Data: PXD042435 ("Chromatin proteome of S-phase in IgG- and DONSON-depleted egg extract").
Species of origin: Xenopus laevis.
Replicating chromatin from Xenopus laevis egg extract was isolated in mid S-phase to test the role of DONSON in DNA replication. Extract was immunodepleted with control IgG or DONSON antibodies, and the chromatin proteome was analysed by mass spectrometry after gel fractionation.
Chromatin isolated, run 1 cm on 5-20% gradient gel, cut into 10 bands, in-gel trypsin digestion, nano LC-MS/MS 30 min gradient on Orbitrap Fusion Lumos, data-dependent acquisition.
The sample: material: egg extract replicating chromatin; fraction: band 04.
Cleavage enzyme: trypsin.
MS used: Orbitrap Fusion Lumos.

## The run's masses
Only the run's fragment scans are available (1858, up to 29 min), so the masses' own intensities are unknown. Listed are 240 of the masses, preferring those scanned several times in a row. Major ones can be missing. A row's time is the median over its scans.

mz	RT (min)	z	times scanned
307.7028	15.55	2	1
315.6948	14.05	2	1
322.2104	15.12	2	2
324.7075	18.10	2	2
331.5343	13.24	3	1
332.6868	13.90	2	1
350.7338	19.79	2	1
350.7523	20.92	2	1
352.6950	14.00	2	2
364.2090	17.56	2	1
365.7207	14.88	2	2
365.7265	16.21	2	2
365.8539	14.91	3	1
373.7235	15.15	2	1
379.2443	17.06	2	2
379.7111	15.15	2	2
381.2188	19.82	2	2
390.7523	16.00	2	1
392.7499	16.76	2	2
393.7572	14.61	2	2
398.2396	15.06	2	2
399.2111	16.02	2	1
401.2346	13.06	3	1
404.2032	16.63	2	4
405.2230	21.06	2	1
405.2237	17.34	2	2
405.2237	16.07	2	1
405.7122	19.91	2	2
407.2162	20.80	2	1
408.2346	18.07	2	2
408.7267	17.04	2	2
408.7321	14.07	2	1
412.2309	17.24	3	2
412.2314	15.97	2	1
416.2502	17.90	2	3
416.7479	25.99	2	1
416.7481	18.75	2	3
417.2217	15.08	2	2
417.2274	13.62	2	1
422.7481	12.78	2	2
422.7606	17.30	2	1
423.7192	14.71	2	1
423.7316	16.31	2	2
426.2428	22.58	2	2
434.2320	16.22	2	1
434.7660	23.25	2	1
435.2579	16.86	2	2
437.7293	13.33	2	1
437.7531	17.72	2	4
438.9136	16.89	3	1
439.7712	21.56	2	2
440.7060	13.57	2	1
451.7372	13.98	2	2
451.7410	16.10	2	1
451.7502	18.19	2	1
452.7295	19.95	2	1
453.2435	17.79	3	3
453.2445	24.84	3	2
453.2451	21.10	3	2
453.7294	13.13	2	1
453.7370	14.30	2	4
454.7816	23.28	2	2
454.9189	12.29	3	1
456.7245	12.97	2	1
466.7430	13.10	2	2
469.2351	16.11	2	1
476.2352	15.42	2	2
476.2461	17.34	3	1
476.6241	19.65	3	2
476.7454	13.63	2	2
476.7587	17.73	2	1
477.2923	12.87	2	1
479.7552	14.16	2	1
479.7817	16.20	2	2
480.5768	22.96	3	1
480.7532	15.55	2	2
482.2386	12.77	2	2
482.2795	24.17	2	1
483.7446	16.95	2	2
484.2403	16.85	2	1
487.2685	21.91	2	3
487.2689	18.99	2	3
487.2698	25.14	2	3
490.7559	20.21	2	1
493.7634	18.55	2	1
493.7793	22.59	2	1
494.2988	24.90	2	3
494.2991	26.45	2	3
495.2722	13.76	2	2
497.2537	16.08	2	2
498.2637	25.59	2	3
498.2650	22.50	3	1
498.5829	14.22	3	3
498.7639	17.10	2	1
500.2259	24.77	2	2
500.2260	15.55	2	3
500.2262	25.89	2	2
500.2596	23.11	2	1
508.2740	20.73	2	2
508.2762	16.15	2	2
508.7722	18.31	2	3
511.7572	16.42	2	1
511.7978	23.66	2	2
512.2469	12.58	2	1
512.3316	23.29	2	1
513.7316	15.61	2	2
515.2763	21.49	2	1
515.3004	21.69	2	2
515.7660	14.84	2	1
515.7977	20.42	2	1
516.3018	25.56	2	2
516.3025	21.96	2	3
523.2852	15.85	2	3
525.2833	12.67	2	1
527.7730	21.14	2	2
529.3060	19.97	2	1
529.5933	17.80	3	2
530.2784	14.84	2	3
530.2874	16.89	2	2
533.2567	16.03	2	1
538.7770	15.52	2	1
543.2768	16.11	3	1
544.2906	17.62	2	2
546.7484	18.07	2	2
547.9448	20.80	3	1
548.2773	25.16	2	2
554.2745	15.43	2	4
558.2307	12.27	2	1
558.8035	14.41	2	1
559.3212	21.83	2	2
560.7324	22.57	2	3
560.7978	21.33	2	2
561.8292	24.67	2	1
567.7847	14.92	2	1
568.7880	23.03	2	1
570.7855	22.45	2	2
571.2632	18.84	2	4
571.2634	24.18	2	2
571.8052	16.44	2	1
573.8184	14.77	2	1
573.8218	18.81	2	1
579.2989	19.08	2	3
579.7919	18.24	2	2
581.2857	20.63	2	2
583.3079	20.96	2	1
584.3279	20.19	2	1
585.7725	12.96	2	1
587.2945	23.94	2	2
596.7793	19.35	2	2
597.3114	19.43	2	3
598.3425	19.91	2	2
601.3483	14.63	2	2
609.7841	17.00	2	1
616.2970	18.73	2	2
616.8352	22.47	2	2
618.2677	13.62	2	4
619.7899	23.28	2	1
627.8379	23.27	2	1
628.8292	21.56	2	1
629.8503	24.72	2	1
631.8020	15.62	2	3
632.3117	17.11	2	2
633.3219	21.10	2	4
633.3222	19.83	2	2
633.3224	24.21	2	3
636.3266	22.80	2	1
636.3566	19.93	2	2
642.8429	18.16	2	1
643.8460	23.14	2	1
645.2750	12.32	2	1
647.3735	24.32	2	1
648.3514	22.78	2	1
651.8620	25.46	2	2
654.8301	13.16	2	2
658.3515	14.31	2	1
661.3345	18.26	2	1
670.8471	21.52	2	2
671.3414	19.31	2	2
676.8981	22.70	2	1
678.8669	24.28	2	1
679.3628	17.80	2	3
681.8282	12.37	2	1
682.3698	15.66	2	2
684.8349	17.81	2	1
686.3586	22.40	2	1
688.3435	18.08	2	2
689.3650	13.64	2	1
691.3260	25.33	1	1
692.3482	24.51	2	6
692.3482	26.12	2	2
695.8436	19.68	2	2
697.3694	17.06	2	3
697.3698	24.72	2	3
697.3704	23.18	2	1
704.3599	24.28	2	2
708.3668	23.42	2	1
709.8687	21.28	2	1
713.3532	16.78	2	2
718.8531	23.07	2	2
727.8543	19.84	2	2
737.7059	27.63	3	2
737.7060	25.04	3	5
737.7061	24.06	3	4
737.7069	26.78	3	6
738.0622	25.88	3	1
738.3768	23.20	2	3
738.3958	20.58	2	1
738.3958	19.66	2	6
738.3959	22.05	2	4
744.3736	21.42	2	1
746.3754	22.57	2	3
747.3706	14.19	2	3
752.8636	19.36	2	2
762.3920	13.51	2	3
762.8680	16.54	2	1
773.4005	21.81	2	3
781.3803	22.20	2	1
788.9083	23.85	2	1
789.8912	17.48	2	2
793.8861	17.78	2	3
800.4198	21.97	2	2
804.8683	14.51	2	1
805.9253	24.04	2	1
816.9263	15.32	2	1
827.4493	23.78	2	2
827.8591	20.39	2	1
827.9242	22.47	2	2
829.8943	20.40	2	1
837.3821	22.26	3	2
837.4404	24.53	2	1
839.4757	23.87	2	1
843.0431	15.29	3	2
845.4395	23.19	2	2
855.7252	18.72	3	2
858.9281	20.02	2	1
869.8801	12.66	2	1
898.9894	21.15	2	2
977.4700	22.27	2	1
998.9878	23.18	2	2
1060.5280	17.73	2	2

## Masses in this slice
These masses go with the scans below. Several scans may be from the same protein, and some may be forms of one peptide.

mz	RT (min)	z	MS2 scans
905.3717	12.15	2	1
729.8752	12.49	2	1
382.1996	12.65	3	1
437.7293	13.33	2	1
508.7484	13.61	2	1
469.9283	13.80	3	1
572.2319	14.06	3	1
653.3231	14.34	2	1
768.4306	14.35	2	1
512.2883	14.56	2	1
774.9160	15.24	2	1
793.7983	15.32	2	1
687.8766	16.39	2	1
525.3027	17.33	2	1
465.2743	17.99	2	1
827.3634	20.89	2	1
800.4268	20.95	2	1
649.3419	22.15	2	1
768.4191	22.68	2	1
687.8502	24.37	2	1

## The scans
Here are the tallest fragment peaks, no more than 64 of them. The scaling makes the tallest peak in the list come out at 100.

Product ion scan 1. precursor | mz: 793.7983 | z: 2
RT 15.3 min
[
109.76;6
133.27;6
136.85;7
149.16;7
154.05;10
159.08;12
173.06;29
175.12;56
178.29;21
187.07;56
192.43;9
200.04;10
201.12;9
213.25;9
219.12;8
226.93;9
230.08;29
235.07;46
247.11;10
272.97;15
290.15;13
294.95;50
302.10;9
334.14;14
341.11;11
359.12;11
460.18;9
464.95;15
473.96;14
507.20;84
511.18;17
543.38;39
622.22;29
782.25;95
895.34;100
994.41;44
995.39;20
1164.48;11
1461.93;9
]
Annotation: 175.12 -> y1 +R, 290.15 -> y2 +D, 507.20 -> y4 +GC[Carbamidomethyl], 622.22 -> y5 +D, 782.25 -> y6 +C[Carbamidomethyl], 895.34 -> y7 +L, 994.41 -> y8 +V, 173.06 -> b2 +GD, 230.08 -> b3 +G, 359.12 -> b4 +E, 1164.48 -> y10-64, 341.11 -> b4-18, 159.08 -> internal GE-28, 187.07 -> internal GE, 219.12 -> internal M[Oxidation]V-28, 235.07 -> internal SM[Oxidation], 247.11 -> internal M[Oxidation]V, 334.14 -> internal SM[Oxidation]V
Plausible peptides:
1. GDGESM[Oxidation]VLC[Carbamidomethyl]DGC[Carbamidomethyl]DR - 99%
Protein: Bromodomain adjacent to zinc finger domain protein 1A (baz1a.L, A0A1L8FAQ0)

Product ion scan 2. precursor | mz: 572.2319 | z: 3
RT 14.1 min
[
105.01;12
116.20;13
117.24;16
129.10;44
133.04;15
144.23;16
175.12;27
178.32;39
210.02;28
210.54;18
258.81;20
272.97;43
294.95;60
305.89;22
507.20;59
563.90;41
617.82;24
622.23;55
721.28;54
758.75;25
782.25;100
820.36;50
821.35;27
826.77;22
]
Compared with scan 1, this peptide measures about 128.09 Da heavier. Recurring here: scan 1's y1, y4, y5 and y6.
Annotation: 175.12 -> y1 +R, 507.20 -> y4 +GC[Carbamidomethyl]D, 622.23 -> y5 +D, 782.25 -> y6 +C[Carbamidomethyl], 721.28 -> b7, 820.36 -> b8 +V, 133.04 -> immonium C(cam)
Plausible peptides:
1. KGDGESM[Oxidation]VLC[Carbamidomethyl]DGC[Carbamidomethyl]DR - 90%
Protein: Bromodomain adjacent to zinc finger domain protein 1A (baz1a.L, A0A1L8FAQ0)

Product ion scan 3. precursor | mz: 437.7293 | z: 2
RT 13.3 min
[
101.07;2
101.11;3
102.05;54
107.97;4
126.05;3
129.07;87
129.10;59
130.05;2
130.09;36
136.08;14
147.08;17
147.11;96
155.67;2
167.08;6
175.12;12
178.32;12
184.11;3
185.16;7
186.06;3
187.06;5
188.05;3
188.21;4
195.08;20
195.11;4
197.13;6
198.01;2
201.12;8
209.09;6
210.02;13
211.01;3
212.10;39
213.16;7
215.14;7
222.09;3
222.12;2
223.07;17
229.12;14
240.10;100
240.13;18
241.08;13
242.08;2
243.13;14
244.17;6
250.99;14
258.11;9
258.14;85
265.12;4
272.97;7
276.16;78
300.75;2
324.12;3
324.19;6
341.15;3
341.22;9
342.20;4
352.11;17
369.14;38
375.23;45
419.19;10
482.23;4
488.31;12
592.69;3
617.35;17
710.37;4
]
Annotation: 147.11 -> y1 +K, 276.16 -> y2 +E, 375.23 -> y3 +V, 488.31 -> y4 +L, 617.35 -> y5 +E, 258.11 -> b2 +EQ, 129.10 -> y1-18, 130.09 -> y1-17, 258.14 -> y2-18, 240.10 -> b2-18, 241.08 -> b2-17, 369.14 -> b3-18, 482.23 -> b4-18, 102.05 -> a1, 185.16 -> internal LV-28, 201.12 -> internal VE-28, 213.16 -> internal LV, 215.14 -> internal EL-28, 229.12 -> internal VE, 243.13 -> internal EL, 324.19 -> internal ELV-18, 342.20 -> internal ELV, 101.07 -> immonium Q, 101.11 -> immonium K
Plausible peptides:
1. EQELVEK - 99%
Protein: Bromodomain adjacent to zinc finger domain protein 1A (baz1a.L, A0A1L8FAQ0)

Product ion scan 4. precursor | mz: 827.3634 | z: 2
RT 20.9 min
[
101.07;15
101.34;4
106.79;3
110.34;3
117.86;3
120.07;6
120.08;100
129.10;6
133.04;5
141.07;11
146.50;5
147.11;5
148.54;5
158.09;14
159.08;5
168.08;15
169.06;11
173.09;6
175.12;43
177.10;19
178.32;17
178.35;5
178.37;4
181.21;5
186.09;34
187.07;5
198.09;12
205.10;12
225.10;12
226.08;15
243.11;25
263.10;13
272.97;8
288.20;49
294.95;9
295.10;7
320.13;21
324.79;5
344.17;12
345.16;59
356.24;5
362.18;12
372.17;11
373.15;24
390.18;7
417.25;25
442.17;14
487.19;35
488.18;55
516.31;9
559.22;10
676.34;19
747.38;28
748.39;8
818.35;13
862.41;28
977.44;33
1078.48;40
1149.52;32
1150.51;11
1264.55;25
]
Annotation: 175.12 -> y1 +R, 288.20 -> y2 +L, 417.25 -> y3 +E, 516.31 -> y4 +V, 676.34 -> y5 +C[Carbamidomethyl], 747.38 -> y6 +A, 862.41 -> y7 +D, 977.44 -> y8 +D, 1078.48 -> y9 +T, 1149.52 -> y10 +A, 1264.55 -> y11 +D, 186.09 -> b2 +QG, 243.11 -> b3 +G, 390.18 -> b4 +F, 168.08 -> b2-18, 169.06 -> b2-17, 225.10 -> b3-18, 226.08 -> b3-17, 372.17 -> b4-18, 373.15 -> b4-17, 487.19 -> b5-18, 488.18 -> b5-17, 559.22 -> b6-17, 101.07 -> a1, 158.09 -> a2, 362.18 -> a4, 818.35 -> p-18^2, 159.08 -> internal DA-28, 173.09 -> internal AT, 177.10 -> internal GF-28, 187.07 -> internal DA, 205.10 -> internal GF, 263.10 -> internal FD, 320.13 -> internal GFD, 120.08 -> immonium F, 133.04 -> immonium C(cam)
Plausible peptides:
1. QGGFDATDDAC[Carbamidomethyl]VELR - 99%
Protein: Bromodomain adjacent to zinc finger domain protein 1A (baz1a.L, A0A1L8FAQ0)

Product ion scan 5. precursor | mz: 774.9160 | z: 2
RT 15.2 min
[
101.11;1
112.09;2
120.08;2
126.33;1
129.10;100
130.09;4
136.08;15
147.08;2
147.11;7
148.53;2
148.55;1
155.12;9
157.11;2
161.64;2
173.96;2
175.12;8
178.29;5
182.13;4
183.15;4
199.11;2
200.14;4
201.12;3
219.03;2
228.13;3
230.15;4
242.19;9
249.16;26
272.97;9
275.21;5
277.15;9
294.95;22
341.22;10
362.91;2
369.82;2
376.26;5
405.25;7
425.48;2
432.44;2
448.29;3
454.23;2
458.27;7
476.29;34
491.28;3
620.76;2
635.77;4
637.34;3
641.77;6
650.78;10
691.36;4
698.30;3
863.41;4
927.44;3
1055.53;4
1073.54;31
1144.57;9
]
Annotation: 147.11 -> y1 +K, 275.21 -> y2 +K, 376.26 -> y3 +T, 491.28 -> y4 +D, 691.36 -> y6 +AE, 863.41 -> y8 +GD, 1073.54 -> y10 +PL, 277.15 -> b2 +YL, 405.25 -> b3 +K, 476.29 -> b4 +A, 129.10 -> y1-18, 130.09 -> y1-17, 1055.53 -> y10-18, 458.27 -> b4-18, 249.16 -> a2, 448.29 -> a4, 200.14 -> internal KA, 230.15 -> internal TK, 242.19 -> internal LK, 454.23 -> internal PLGDA, 101.11 -> immonium K, 136.08 -> immonium Y
Plausible peptides:
1. YLKAPLGDAEDTKK - 99%
Protein: Bromodomain adjacent to zinc finger domain protein 1A (baz1a.L, A0A1L8FAQ0)

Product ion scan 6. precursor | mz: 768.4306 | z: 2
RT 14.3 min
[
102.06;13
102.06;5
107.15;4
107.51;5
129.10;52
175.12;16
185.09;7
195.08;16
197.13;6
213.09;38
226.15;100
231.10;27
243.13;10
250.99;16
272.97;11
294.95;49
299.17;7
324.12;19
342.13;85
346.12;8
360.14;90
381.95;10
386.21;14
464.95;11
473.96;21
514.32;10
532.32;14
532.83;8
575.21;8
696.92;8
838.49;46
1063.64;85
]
Annotation: 175.12 -> y1 +R, 386.21 -> y3 +PN, 838.49 -> y7, 1063.64 -> y9 +PK, 532.32 -> y9^2, 231.10 -> b2 +ET, 360.14 -> b3 +E, 213.09 -> b2-18, 342.13 -> b3-18, 102.06 -> a1, 226.15 -> internal PK, 243.13 -> internal EI
Plausible peptides:
1. ETEIPKPINKPNR - 99%
Protein: Bromodomain adjacent to zinc finger domain protein 1A (baz1a.L, A0A1L8FAQ0)

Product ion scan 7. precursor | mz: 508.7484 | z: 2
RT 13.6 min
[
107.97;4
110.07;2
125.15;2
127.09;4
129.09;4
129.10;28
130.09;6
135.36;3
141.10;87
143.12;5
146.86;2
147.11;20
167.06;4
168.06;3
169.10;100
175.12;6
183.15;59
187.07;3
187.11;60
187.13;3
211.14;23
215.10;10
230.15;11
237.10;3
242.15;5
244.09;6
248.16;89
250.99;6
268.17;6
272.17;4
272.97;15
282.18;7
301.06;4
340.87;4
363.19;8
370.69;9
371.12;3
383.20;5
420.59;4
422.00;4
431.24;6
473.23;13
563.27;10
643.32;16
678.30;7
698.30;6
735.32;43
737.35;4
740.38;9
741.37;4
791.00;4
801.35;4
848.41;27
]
Annotation: 147.11 -> y1 +K, 248.16 -> y2 +T, 363.19 -> y3 +D, 563.27 -> y5 +AE, 678.30 -> y6 +D, 735.32 -> y7 +G, 848.41 -> y8 +L, 473.23 -> y9^2 +P, 169.10 -> b2 +AP, 282.18 -> b3 +L, 129.10 -> y1-18, 130.09 -> y1-17, 230.15 -> y2-18, 141.10 -> a2, 183.15 -> internal PL-28, 187.07 -> internal DA, 211.14 -> internal PL, 244.09 -> internal GDA, 268.17 -> internal PLG, 383.20 -> internal PLGD
Plausible peptides:
1. APLGDAEDTK - 99%
Protein: Bromodomain adjacent to zinc finger domain protein 1A (baz1a.L, A0A1L8FAQ0)

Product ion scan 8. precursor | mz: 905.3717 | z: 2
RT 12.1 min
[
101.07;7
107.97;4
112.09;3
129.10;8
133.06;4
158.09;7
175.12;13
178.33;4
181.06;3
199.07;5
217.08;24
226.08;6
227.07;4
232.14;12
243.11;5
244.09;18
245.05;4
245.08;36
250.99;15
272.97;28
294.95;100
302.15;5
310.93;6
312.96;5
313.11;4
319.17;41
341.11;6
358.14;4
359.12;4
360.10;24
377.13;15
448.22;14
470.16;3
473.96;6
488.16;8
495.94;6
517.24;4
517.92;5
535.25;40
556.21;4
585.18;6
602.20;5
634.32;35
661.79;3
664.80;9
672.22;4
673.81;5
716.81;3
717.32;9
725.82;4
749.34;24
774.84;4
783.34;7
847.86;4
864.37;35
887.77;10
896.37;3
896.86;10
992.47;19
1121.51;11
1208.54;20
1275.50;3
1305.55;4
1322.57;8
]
Annotation: 175.12 -> y1 +R, 232.14 -> y2 +G, 319.17 -> y3 +S, 448.22 -> y4 +E, 535.25 -> y5 +S, 634.32 -> y6 +V, 749.34 -> y7 +D, 864.37 -> y8 +D, 992.47 -> y9 +K, 1121.51 -> y10 +E, 1208.54 -> y11 +S, 1322.57 -> y12 +N, 661.79 -> y12^2, 725.82 -> y13^2 +Q, 783.34 -> y14^2 +D, 847.86 -> y15^2 +E, 245.08 -> b2 +DE, 360.10 -> b3 +D, 488.16 -> b4 +Q, 602.20 -> b5 +N, 1275.50 -> b11, 158.09 -> y1-17, 302.15 -> y3-17, 517.24 -> y5-18, 1305.55 -> y12-17, 716.81 -> y13-18^2, 717.32 -> y13-17^2, 227.07 -> b2-18, 585.18 -> b5-17, 672.22 -> b6-17, 217.08 -> a2, 896.37 -> p-18^2, 896.86 -> p-17^2, 243.11 -> internal QN, 244.09 -> internal DQ, 358.14 -> internal DQN, 101.07 -> immonium Q, 112.09 -> immonium R-17
Plausible peptides:
1. DEDQNSEKDDVSESGR - 99%
Protein: Bromodomain adjacent to zinc finger domain protein 1A (baz1a.L, A0A1L8FAQ0)

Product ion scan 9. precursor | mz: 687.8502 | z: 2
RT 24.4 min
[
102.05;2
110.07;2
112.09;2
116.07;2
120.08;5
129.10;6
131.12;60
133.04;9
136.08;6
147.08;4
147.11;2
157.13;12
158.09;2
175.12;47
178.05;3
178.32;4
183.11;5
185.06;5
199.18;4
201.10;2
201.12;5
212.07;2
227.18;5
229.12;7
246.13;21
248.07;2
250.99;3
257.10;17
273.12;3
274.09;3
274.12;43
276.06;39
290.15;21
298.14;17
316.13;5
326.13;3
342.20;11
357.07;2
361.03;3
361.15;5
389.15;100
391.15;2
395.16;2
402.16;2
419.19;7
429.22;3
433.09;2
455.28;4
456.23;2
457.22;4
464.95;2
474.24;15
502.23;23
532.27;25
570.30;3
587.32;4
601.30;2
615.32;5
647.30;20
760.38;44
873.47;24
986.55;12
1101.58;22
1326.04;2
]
Annotation: 175.12 -> y1 +R, 290.15 -> y2 +D, 419.19 -> y3 +E, 532.27 -> y4 +I, 647.30 -> y5 +D, 760.38 -> y6 +L, 873.47 -> y7 +I, 986.55 -> y8 +L, 1101.58 -> y9 +D, 274.12 -> b2 +LC[Carbamidomethyl], 389.15 -> b3 +D, 502.23 -> b4 +L, 615.32 -> b5 +I, 158.09 -> y1-17, 273.12 -> y2-17, 402.16 -> y3-17, 246.13 -> a2, 361.15 -> a3, 474.24 -> a4, 587.32 -> a5, 199.18 -> internal LI-28, 201.12 -> internal DL-28, 227.18 -> internal LI, 229.12 -> internal DL, 248.07 -> internal C[Carbamidomethyl]D-28, 276.06 -> internal C[Carbamidomethyl]D, 342.20 -> internal DLI, 455.28 -> internal DLIL, 102.05 -> immonium E, 112.09 -> immonium R-17, 133.04 -> immonium C(cam)
Plausible peptides:
1. LC[Carbamidomethyl]DLILDIEDR - 99%
Protein: Bromodomain adjacent to zinc finger domain protein 1A (baz1a.L, A0A1L8FAQ0)

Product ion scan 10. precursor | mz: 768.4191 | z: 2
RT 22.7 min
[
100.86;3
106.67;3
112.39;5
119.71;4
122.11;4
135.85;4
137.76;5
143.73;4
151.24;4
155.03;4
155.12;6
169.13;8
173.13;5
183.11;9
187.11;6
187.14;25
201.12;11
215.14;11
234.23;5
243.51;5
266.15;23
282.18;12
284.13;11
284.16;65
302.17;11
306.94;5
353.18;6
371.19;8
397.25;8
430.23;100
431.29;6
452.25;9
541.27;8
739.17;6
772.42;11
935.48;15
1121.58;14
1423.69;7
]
Annotation: 430.23 -> y4, 772.42 -> y7 +TLQ, 935.48 -> y8 +Y, 1121.58 -> y10 +SV, 201.12 -> b2 +LS, 302.17 -> b3 +T, 541.27 -> y5-17, 183.11 -> b2-18, 284.16 -> b3-18, 397.25 -> b4-18, 173.13 -> a2, 187.11 -> internal SV, 187.14 -> internal TI-28, 215.14 -> internal TI, 284.13 -> internal PGE
Plausible peptides:
1. LSTISVYTLQPGEK - 90%
Protein: Bromodomain adjacent to zinc finger domain protein 1A (baz1a.L, A0A1L8FAQ0)

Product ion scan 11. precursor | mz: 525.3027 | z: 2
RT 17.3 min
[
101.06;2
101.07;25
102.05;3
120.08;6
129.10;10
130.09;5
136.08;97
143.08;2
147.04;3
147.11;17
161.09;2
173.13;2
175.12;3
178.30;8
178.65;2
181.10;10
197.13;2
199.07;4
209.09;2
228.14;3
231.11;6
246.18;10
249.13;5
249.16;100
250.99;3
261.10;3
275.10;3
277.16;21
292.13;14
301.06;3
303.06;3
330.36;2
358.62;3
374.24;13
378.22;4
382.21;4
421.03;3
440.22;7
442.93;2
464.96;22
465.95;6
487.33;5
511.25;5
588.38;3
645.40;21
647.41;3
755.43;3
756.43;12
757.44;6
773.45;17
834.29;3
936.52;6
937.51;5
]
Annotation: 147.11 -> y1 +K, 246.18 -> y2 +V, 374.24 -> y4 +GA, 487.33 -> y5 +L, 588.38 -> y6 +T, 645.40 -> y7 +G, 773.45 -> y8 +Q, 936.52 -> y9 +Y, 277.16 -> b2 +IY, 129.10 -> y1-18, 130.09 -> y1-17, 755.43 -> y8-18, 756.43 -> y8-17, 378.22 -> y8-18^2, 249.16 -> a2, 228.14 -> internal GAV, 292.13 -> internal YQ, 101.07 -> immonium Q, 136.08 -> immonium Y
Plausible peptides:
1. IYQGTLGAVK - 99%
Protein: Bromodomain adjacent to zinc finger domain protein 1A (baz1a.L, A0A1L8FAQ0)

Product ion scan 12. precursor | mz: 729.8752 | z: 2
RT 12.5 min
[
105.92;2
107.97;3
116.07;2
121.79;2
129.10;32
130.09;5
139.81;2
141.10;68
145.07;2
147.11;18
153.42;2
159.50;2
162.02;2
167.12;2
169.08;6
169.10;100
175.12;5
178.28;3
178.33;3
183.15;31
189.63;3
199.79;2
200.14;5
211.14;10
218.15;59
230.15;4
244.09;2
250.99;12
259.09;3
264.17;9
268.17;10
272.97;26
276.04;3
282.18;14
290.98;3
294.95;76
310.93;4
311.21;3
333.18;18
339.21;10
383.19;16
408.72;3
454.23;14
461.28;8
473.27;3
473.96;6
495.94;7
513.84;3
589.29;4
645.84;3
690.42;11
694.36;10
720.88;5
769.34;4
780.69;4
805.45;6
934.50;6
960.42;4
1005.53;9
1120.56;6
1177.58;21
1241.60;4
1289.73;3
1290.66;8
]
Against scan 7, this peptide measures about 442.25 Da heavier. Shared peaks include that scan's b2, b3 and y1. Shifted by that mass: that scan's y2 to 690.42 (y6 here), y3 to 805.45 (y7 here), y5 to 1005.53 (y9 here), y6 to 1120.56 (y10 here), y7 to 1177.58 (y11 here).
Annotation: 147.11 -> y1 +K, 218.15 -> y2 +A, 333.18 -> y3 +D, 461.28 -> y4 +K, 690.42 -> y6 +TK, 805.45 -> y7 +D, 934.50 -> y8 +E, 1005.53 -> y9 +A, 1120.56 -> y10 +D, 1177.58 -> y11 +G, 589.29 -> y11^2, 1290.66 -> y12 +L, 645.84 -> y12^2, 694.36 -> y13^2 +P, 169.10 -> b2 +AP, 282.18 -> b3 +L, 339.21 -> b4 +G, 454.23 -> b5 +D, 769.34 -> b8 +AED, 1241.60 -> b12, 129.10 -> y1-18, 130.09 -> y1-17, 200.14 -> y2-18, 264.17 -> b3-18, 141.10 -> a2, 311.21 -> a4, 720.88 -> p-18^2, 183.15 -> internal PL-28, 211.14 -> internal PL, 230.15 -> internal TK, 244.09 -> internal GDA, 268.17 -> internal PLG, 383.19 -> internal PLGD, 473.27 -> internal DTKK
Plausible peptides:
1. APLGDAEDTKKDAK - 99%
Protein: Bromodomain adjacent to zinc finger domain protein 1A (baz1a.L, A0A1L8FAQ0)

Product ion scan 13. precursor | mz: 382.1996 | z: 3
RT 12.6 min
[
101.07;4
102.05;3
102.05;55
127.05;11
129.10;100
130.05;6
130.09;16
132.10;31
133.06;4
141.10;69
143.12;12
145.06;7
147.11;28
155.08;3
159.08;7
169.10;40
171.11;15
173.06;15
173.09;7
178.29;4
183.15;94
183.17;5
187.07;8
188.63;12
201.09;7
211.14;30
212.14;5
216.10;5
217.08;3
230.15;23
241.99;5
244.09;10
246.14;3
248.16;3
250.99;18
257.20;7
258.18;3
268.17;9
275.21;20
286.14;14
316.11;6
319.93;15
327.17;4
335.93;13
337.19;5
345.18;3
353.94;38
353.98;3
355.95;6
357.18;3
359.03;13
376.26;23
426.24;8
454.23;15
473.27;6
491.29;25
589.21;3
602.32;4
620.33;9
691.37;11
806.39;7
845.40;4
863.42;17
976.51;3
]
Compared with scan 7, the neutral mass is about 128.09 Da heavier. Recurring here: that scan's b2 and y1. Shifted by that mass: scan 7's y2 to 376.26 (y3 here), y3 to 491.29 (y4 here), y5 to 691.37 (y6 here), y6 to 806.39 (y7 here), y7 to 863.42 (y8 here).
Annotation: 147.11 -> y1 +K, 275.21 -> y2 +K, 376.26 -> y3 +T, 188.63 -> y3^2, 491.29 -> y4 +D, 246.14 -> y4^2, 620.33 -> y5 +E, 691.37 -> y6 +A, 806.39 -> y7 +D, 863.42 -> y8 +G, 976.51 -> y9 +L, 169.10 -> b2 +AP, 454.23 -> b5 +LGD, 129.10 -> y1-18, 130.09 -> y1-17, 257.20 -> y2-18, 258.18 -> y2-17, 473.27 -> y4-18, 602.32 -> y5-18, 845.40 -> y8-18, 141.10 -> a2, 426.24 -> a5, 244.09 -> internal GDA, 268.17 -> internal PLG, 286.14 -> internal LGD, 316.11 -> internal DAE, 357.18 -> internal LGDA, 102.05 -> immonium E
Plausible peptides:
1. APLGDAEDTKK - 99%
Protein: Bromodomain adjacent to zinc finger domain protein 1A (baz1a.L, A0A1L8FAQ0)

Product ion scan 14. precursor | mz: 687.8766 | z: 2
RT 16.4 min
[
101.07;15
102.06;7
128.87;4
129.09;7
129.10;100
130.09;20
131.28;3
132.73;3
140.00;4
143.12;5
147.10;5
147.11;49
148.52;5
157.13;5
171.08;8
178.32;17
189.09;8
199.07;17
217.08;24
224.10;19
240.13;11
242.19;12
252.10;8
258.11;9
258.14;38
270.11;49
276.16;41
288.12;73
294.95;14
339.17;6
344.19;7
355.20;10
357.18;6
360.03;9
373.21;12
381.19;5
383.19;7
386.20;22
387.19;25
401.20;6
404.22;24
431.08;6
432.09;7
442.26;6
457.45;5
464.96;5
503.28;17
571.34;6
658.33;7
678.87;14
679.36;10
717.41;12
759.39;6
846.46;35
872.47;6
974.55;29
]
Annotation: 147.11 -> y1 +K, 276.16 -> y2 +E, 404.22 -> y3 +Q, 503.28 -> y4 +V, 717.41 -> y6 +TL, 846.46 -> y7 +E, 974.55 -> y8 +K, 217.08 -> b2 +ES, 288.12 -> b3 +A, 401.20 -> b4 +L, 759.39 -> b7 +KET, 872.47 -> b8 +L, 129.10 -> y1-18, 130.09 -> y1-17, 258.14 -> y2-18, 386.20 -> y3-18, 387.19 -> y3-17, 199.07 -> b2-18, 270.11 -> b3-18, 383.19 -> b4-18, 102.06 -> a1, 189.09 -> a2, 373.21 -> a4, 678.87 -> p-18^2, 679.36 -> p-17^2, 242.19 -> internal LK, 339.17 -> internal VQE-18, 357.18 -> internal VQE, 442.26 -> internal ALKE, 101.07 -> immonium Q
Plausible peptides:
1. ESALKETLVQEK - 99%
Protein: Bromodomain adjacent to zinc finger domain protein 1A (baz1a.L, A0A1L8FAQ0)

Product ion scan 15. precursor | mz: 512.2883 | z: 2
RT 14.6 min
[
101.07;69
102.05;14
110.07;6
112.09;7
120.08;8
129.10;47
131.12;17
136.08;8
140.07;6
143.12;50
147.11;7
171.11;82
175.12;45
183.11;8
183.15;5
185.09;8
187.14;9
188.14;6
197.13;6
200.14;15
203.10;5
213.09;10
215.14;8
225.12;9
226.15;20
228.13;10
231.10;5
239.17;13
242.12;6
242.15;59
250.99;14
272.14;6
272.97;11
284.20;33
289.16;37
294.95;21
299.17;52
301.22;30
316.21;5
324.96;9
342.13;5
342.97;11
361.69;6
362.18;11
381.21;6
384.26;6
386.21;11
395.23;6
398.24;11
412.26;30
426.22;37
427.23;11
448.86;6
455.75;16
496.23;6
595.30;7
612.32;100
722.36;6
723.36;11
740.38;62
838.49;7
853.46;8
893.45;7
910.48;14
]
Annotation: 175.12 -> y1 +R, 289.16 -> y2 +N, 426.22 -> y3 +H, 612.32 -> y5 +VS, 740.38 -> y6 +Q, 853.46 -> y7 +L, 427.23 -> y7^2, 910.48 -> y8 +G, 455.75 -> y8^2, 171.11 -> b2 +LG, 284.20 -> b3 +L, 412.26 -> b4 +Q, 272.14 -> y2-17, 496.23 -> y4-17, 595.30 -> y5-17, 722.36 -> y6-18, 723.36 -> y6-17, 361.69 -> y6-18^2, 362.18 -> y6-17^2, 893.45 -> y8-17, 395.23 -> b4-17, 143.12 -> a2, 384.26 -> a4, 200.14 -> internal QV-28, 228.13 -> internal QV, 242.15 -> internal LQ, 299.17 -> internal GLQ, 398.24 -> internal GLQV, 101.07 -> immonium Q, 110.07 -> immonium H, 112.09 -> immonium R-17
Plausible peptides:
1. LGLQVSHNR - 99%
Protein: Bromodomain adjacent to zinc finger domain protein 1A (baz1a.L, A0A1L8FAQ0)

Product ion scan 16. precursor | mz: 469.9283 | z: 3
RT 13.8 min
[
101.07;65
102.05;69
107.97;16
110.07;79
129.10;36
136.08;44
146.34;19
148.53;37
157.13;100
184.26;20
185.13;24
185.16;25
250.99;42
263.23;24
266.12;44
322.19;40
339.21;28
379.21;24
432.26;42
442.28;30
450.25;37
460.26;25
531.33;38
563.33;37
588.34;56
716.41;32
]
Annotation: 432.26 -> y3 +ERK, 531.33 -> y4 +V, 588.34 -> y5 +G, 716.41 -> y6 +Q, 185.13 -> b2 +AL, 322.19 -> b3 +H, 450.25 -> b4 +Q, 563.33 -> b5 +I, 129.10 -> y1-18, 157.13 -> a2, 266.12 -> internal HQ, 379.21 -> internal LHQ, 101.07 -> immonium Q, 102.05 -> immonium E, 110.07 -> immonium H
Plausible peptides:
1. ALHQIEQGVERK - 99%
Protein: Bromodomain adjacent to zinc finger domain protein 1A (baz1a.L, A0A1L8FAQ0)

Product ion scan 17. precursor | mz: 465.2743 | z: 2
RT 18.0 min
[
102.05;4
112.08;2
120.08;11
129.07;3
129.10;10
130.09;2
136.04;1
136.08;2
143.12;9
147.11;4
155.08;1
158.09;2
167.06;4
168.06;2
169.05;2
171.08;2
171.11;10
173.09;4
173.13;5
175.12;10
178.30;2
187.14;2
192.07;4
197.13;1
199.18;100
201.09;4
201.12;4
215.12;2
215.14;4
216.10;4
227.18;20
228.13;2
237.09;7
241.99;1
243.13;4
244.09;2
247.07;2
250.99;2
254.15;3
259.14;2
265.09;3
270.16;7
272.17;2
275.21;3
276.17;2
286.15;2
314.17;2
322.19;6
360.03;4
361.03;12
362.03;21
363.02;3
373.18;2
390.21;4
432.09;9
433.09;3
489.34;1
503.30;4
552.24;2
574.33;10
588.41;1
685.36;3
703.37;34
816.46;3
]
Annotation: 175.12 -> y1 +R, 276.17 -> y2 +T, 390.21 -> y3 +N, 503.30 -> y4 +L, 574.33 -> y5 +A, 703.37 -> y6 +E, 816.46 -> y7 +I, 227.18 -> b2 +LI, 158.09 -> y1-17, 259.14 -> y2-17, 373.18 -> y3-17, 685.36 -> y6-18, 199.18 -> a2, 173.09 -> internal EA-28, 201.09 -> internal EA, 215.14 -> internal IE-28, 216.10 -> internal NT, 228.13 -> internal LN, 243.13 -> internal IE, 314.17 -> internal IEA, 102.05 -> immonium E
Plausible peptides:
1. LIEALNTR - 99%
Protein: Bromodomain adjacent to zinc finger domain protein 1A (baz1a.L, A0A1L8FAQ0)

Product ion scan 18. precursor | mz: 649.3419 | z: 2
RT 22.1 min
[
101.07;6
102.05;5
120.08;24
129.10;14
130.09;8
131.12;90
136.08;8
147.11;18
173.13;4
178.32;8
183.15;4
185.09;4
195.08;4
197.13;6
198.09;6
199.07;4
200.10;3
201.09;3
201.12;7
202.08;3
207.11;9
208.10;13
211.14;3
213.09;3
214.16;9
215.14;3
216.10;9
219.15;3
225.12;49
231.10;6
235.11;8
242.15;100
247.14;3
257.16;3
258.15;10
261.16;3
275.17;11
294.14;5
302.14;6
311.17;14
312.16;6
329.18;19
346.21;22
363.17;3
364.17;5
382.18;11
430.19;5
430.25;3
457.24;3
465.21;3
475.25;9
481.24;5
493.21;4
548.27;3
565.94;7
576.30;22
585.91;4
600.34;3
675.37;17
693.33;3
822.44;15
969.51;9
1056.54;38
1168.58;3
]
Annotation: 147.11 -> y1 +K, 275.17 -> y2 +Q, 346.21 -> y3 +A, 475.25 -> y4 +E, 576.30 -> y5 +T, 675.37 -> y6 +V, 822.44 -> y7 +F, 969.51 -> y8 +F, 1056.54 -> y9 +S, 242.15 -> b2 +LQ, 329.18 -> b3 +S, 129.10 -> y1-18, 130.09 -> y1-17, 257.16 -> y2-18, 258.15 -> y2-17, 457.24 -> y4-18, 225.12 -> b2-17, 311.17 -> b3-18, 312.16 -> b3-17, 214.16 -> a2, 173.13 -> internal VT-28, 198.09 -> internal QS-18, 200.10 -> internal AQ, 201.09 -> internal EA, 201.12 -> internal VT, 207.11 -> internal SF-28, 213.09 -> internal TE-18, 216.10 -> internal QS, 219.15 -> internal FV-28, 231.10 -> internal TE, 235.11 -> internal SF, 247.14 -> internal FV, 302.14 -> internal TEA, 363.17 -> internal QSF, 364.17 -> internal SFF-18, 382.18 -> internal SFF, 430.19 -> internal TEAQ, 481.24 -> internal SFFV, 101.07 -> immonium Q, 102.05 -> immonium E, 120.08 -> immonium F
Plausible peptides:
1. LQSFFVTEAQK - 99%
Protein: Bromodomain adjacent to zinc finger domain protein 1A (baz1a.L, A0A1L8FAQ0)

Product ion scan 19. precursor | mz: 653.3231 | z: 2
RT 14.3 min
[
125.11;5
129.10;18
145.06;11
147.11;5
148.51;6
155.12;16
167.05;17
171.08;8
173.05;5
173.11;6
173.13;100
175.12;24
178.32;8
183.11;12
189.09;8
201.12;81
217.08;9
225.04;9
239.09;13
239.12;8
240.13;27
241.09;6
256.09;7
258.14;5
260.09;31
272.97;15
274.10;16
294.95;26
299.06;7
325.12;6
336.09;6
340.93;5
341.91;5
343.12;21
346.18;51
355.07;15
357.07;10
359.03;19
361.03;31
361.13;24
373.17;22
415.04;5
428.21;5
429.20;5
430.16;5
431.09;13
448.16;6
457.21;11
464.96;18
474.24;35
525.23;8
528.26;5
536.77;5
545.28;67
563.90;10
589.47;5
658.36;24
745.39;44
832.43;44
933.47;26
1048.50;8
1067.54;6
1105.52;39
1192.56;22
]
Annotation: 175.12 -> y1 +R, 346.18 -> y3 +GN, 474.24 -> y4 +Q, 545.28 -> y5 +A, 658.36 -> y6 +L, 745.39 -> y7 +S, 832.43 -> y8 +S, 933.47 -> y9 +T, 1048.50 -> y10 +D, 1105.52 -> y11 +G, 1192.56 -> y12 +S, 201.12 -> b2 +LS, 258.14 -> b3 +G, 373.17 -> b4 +D, 457.21 -> y4-17, 528.26 -> y5-17, 183.11 -> b2-18, 240.13 -> b3-18, 173.13 -> a2, 145.06 -> internal SG, 171.08 -> internal TS-18, 173.05 -> internal GD, 189.09 -> internal TS, 217.08 -> internal DT, 256.09 -> internal GDT-18, 260.09 -> internal SGD, 274.10 -> internal GDT, 361.13 -> internal SGDT
Plausible peptides:
1. LSGDTSSLAQGNR - 99%
Protein: Bromodomain adjacent to zinc finger domain protein 1A (baz1a.L, A0A1L8FAQ0)

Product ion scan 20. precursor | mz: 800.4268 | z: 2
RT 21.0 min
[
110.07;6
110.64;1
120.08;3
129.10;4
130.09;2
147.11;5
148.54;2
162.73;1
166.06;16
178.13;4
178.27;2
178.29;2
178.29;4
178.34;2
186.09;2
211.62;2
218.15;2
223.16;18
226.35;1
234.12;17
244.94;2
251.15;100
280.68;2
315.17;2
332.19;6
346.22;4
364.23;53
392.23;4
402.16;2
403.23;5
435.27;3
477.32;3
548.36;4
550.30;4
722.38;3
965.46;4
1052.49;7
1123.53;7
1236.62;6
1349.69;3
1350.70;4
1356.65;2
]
Annotation: 147.11 -> y1 +K, 218.15 -> y2 +A, 332.19 -> y3 +N, 403.23 -> y4 +A, 550.30 -> y5 +F, 722.38 -> y7 +AT, 965.46 -> y10 +GAD, 1052.49 -> y11 +S, 1123.53 -> y12 +A, 1236.62 -> y13 +L, 1349.69 -> y14 +I, 251.15 -> b2 +LH, 364.23 -> b3 +I, 477.32 -> b4 +L, 548.36 -> b5 +A, 129.10 -> y1-18, 130.09 -> y1-17, 315.17 -> y3-17, 346.22 -> b3-18, 223.16 -> a2, 186.09 -> internal AN, 435.27 -> internal HILA, 110.07 -> immonium H, 120.08 -> immonium F, 1350.70 -> y14 M+1
Plausible peptides:
1. LHILASGADATFANAK - 99%
Protein: Bromodomain adjacent to zinc finger domain protein 1A (baz1a.L, A0A1L8FAQ0)

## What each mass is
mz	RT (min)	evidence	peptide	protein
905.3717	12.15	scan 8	DEDQNSEKDDVSESGR	baz1a.L
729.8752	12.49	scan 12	APLGDAEDTKKDAK	baz1a.L
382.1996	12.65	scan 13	APLGDAEDTKK	baz1a.L
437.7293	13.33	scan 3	EQELVEK	baz1a.L
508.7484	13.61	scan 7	APLGDAEDTK	baz1a.L
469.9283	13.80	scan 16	ALHQIEQGVERK	baz1a.L
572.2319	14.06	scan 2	KGDGESM[Oxidation]VLC[Carbamidomethyl]DGC[Carbamidomethyl]DR	baz1a.L
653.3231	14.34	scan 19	LSGDTSSLAQGNR	baz1a.L
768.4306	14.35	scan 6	ETEIPKPINKPNR	baz1a.L
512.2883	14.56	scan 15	LGLQVSHNR	baz1a.L
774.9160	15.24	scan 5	YLKAPLGDAEDTKK	baz1a.L
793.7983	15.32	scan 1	GDGESM[Oxidation]VLC[Carbamidomethyl]DGC[Carbamidomethyl]DR	baz1a.L
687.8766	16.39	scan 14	ESALKETLVQEK	baz1a.L
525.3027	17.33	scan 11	IYQGTLGAVK	baz1a.L
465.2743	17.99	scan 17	LIEALNTR	baz1a.L
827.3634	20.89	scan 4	QGGFDATDDAC[Carbamidomethyl]VELR	baz1a.L
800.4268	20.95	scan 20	LHILASGADATFANAK	baz1a.L
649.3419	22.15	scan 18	LQSFFVTEAQK	baz1a.L
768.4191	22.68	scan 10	LSTISVYTLQPGEK	baz1a.L
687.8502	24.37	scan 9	LC[Carbamidomethyl]DLILDIEDR	baz1a.L

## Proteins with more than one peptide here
- Scans 1, 2, 3, 4, 5, 6, 7, 8, 9, 10, 11, 12, 13, 14, 15, 16, 17, 18, 19 and 20: 20 peptides of Bromodomain adjacent to zinc finger domain protein 1A (baz1a.L, A0A1L8FAQ0). These scans cover residues 550-565, 571-585, 595-608, 777-783, 861-873, 886-893, 897-908, 961-981, 1063-1091, 1104-1119, 1169-1183, 1424-1436 and 1535-1554 of its 1567 residues.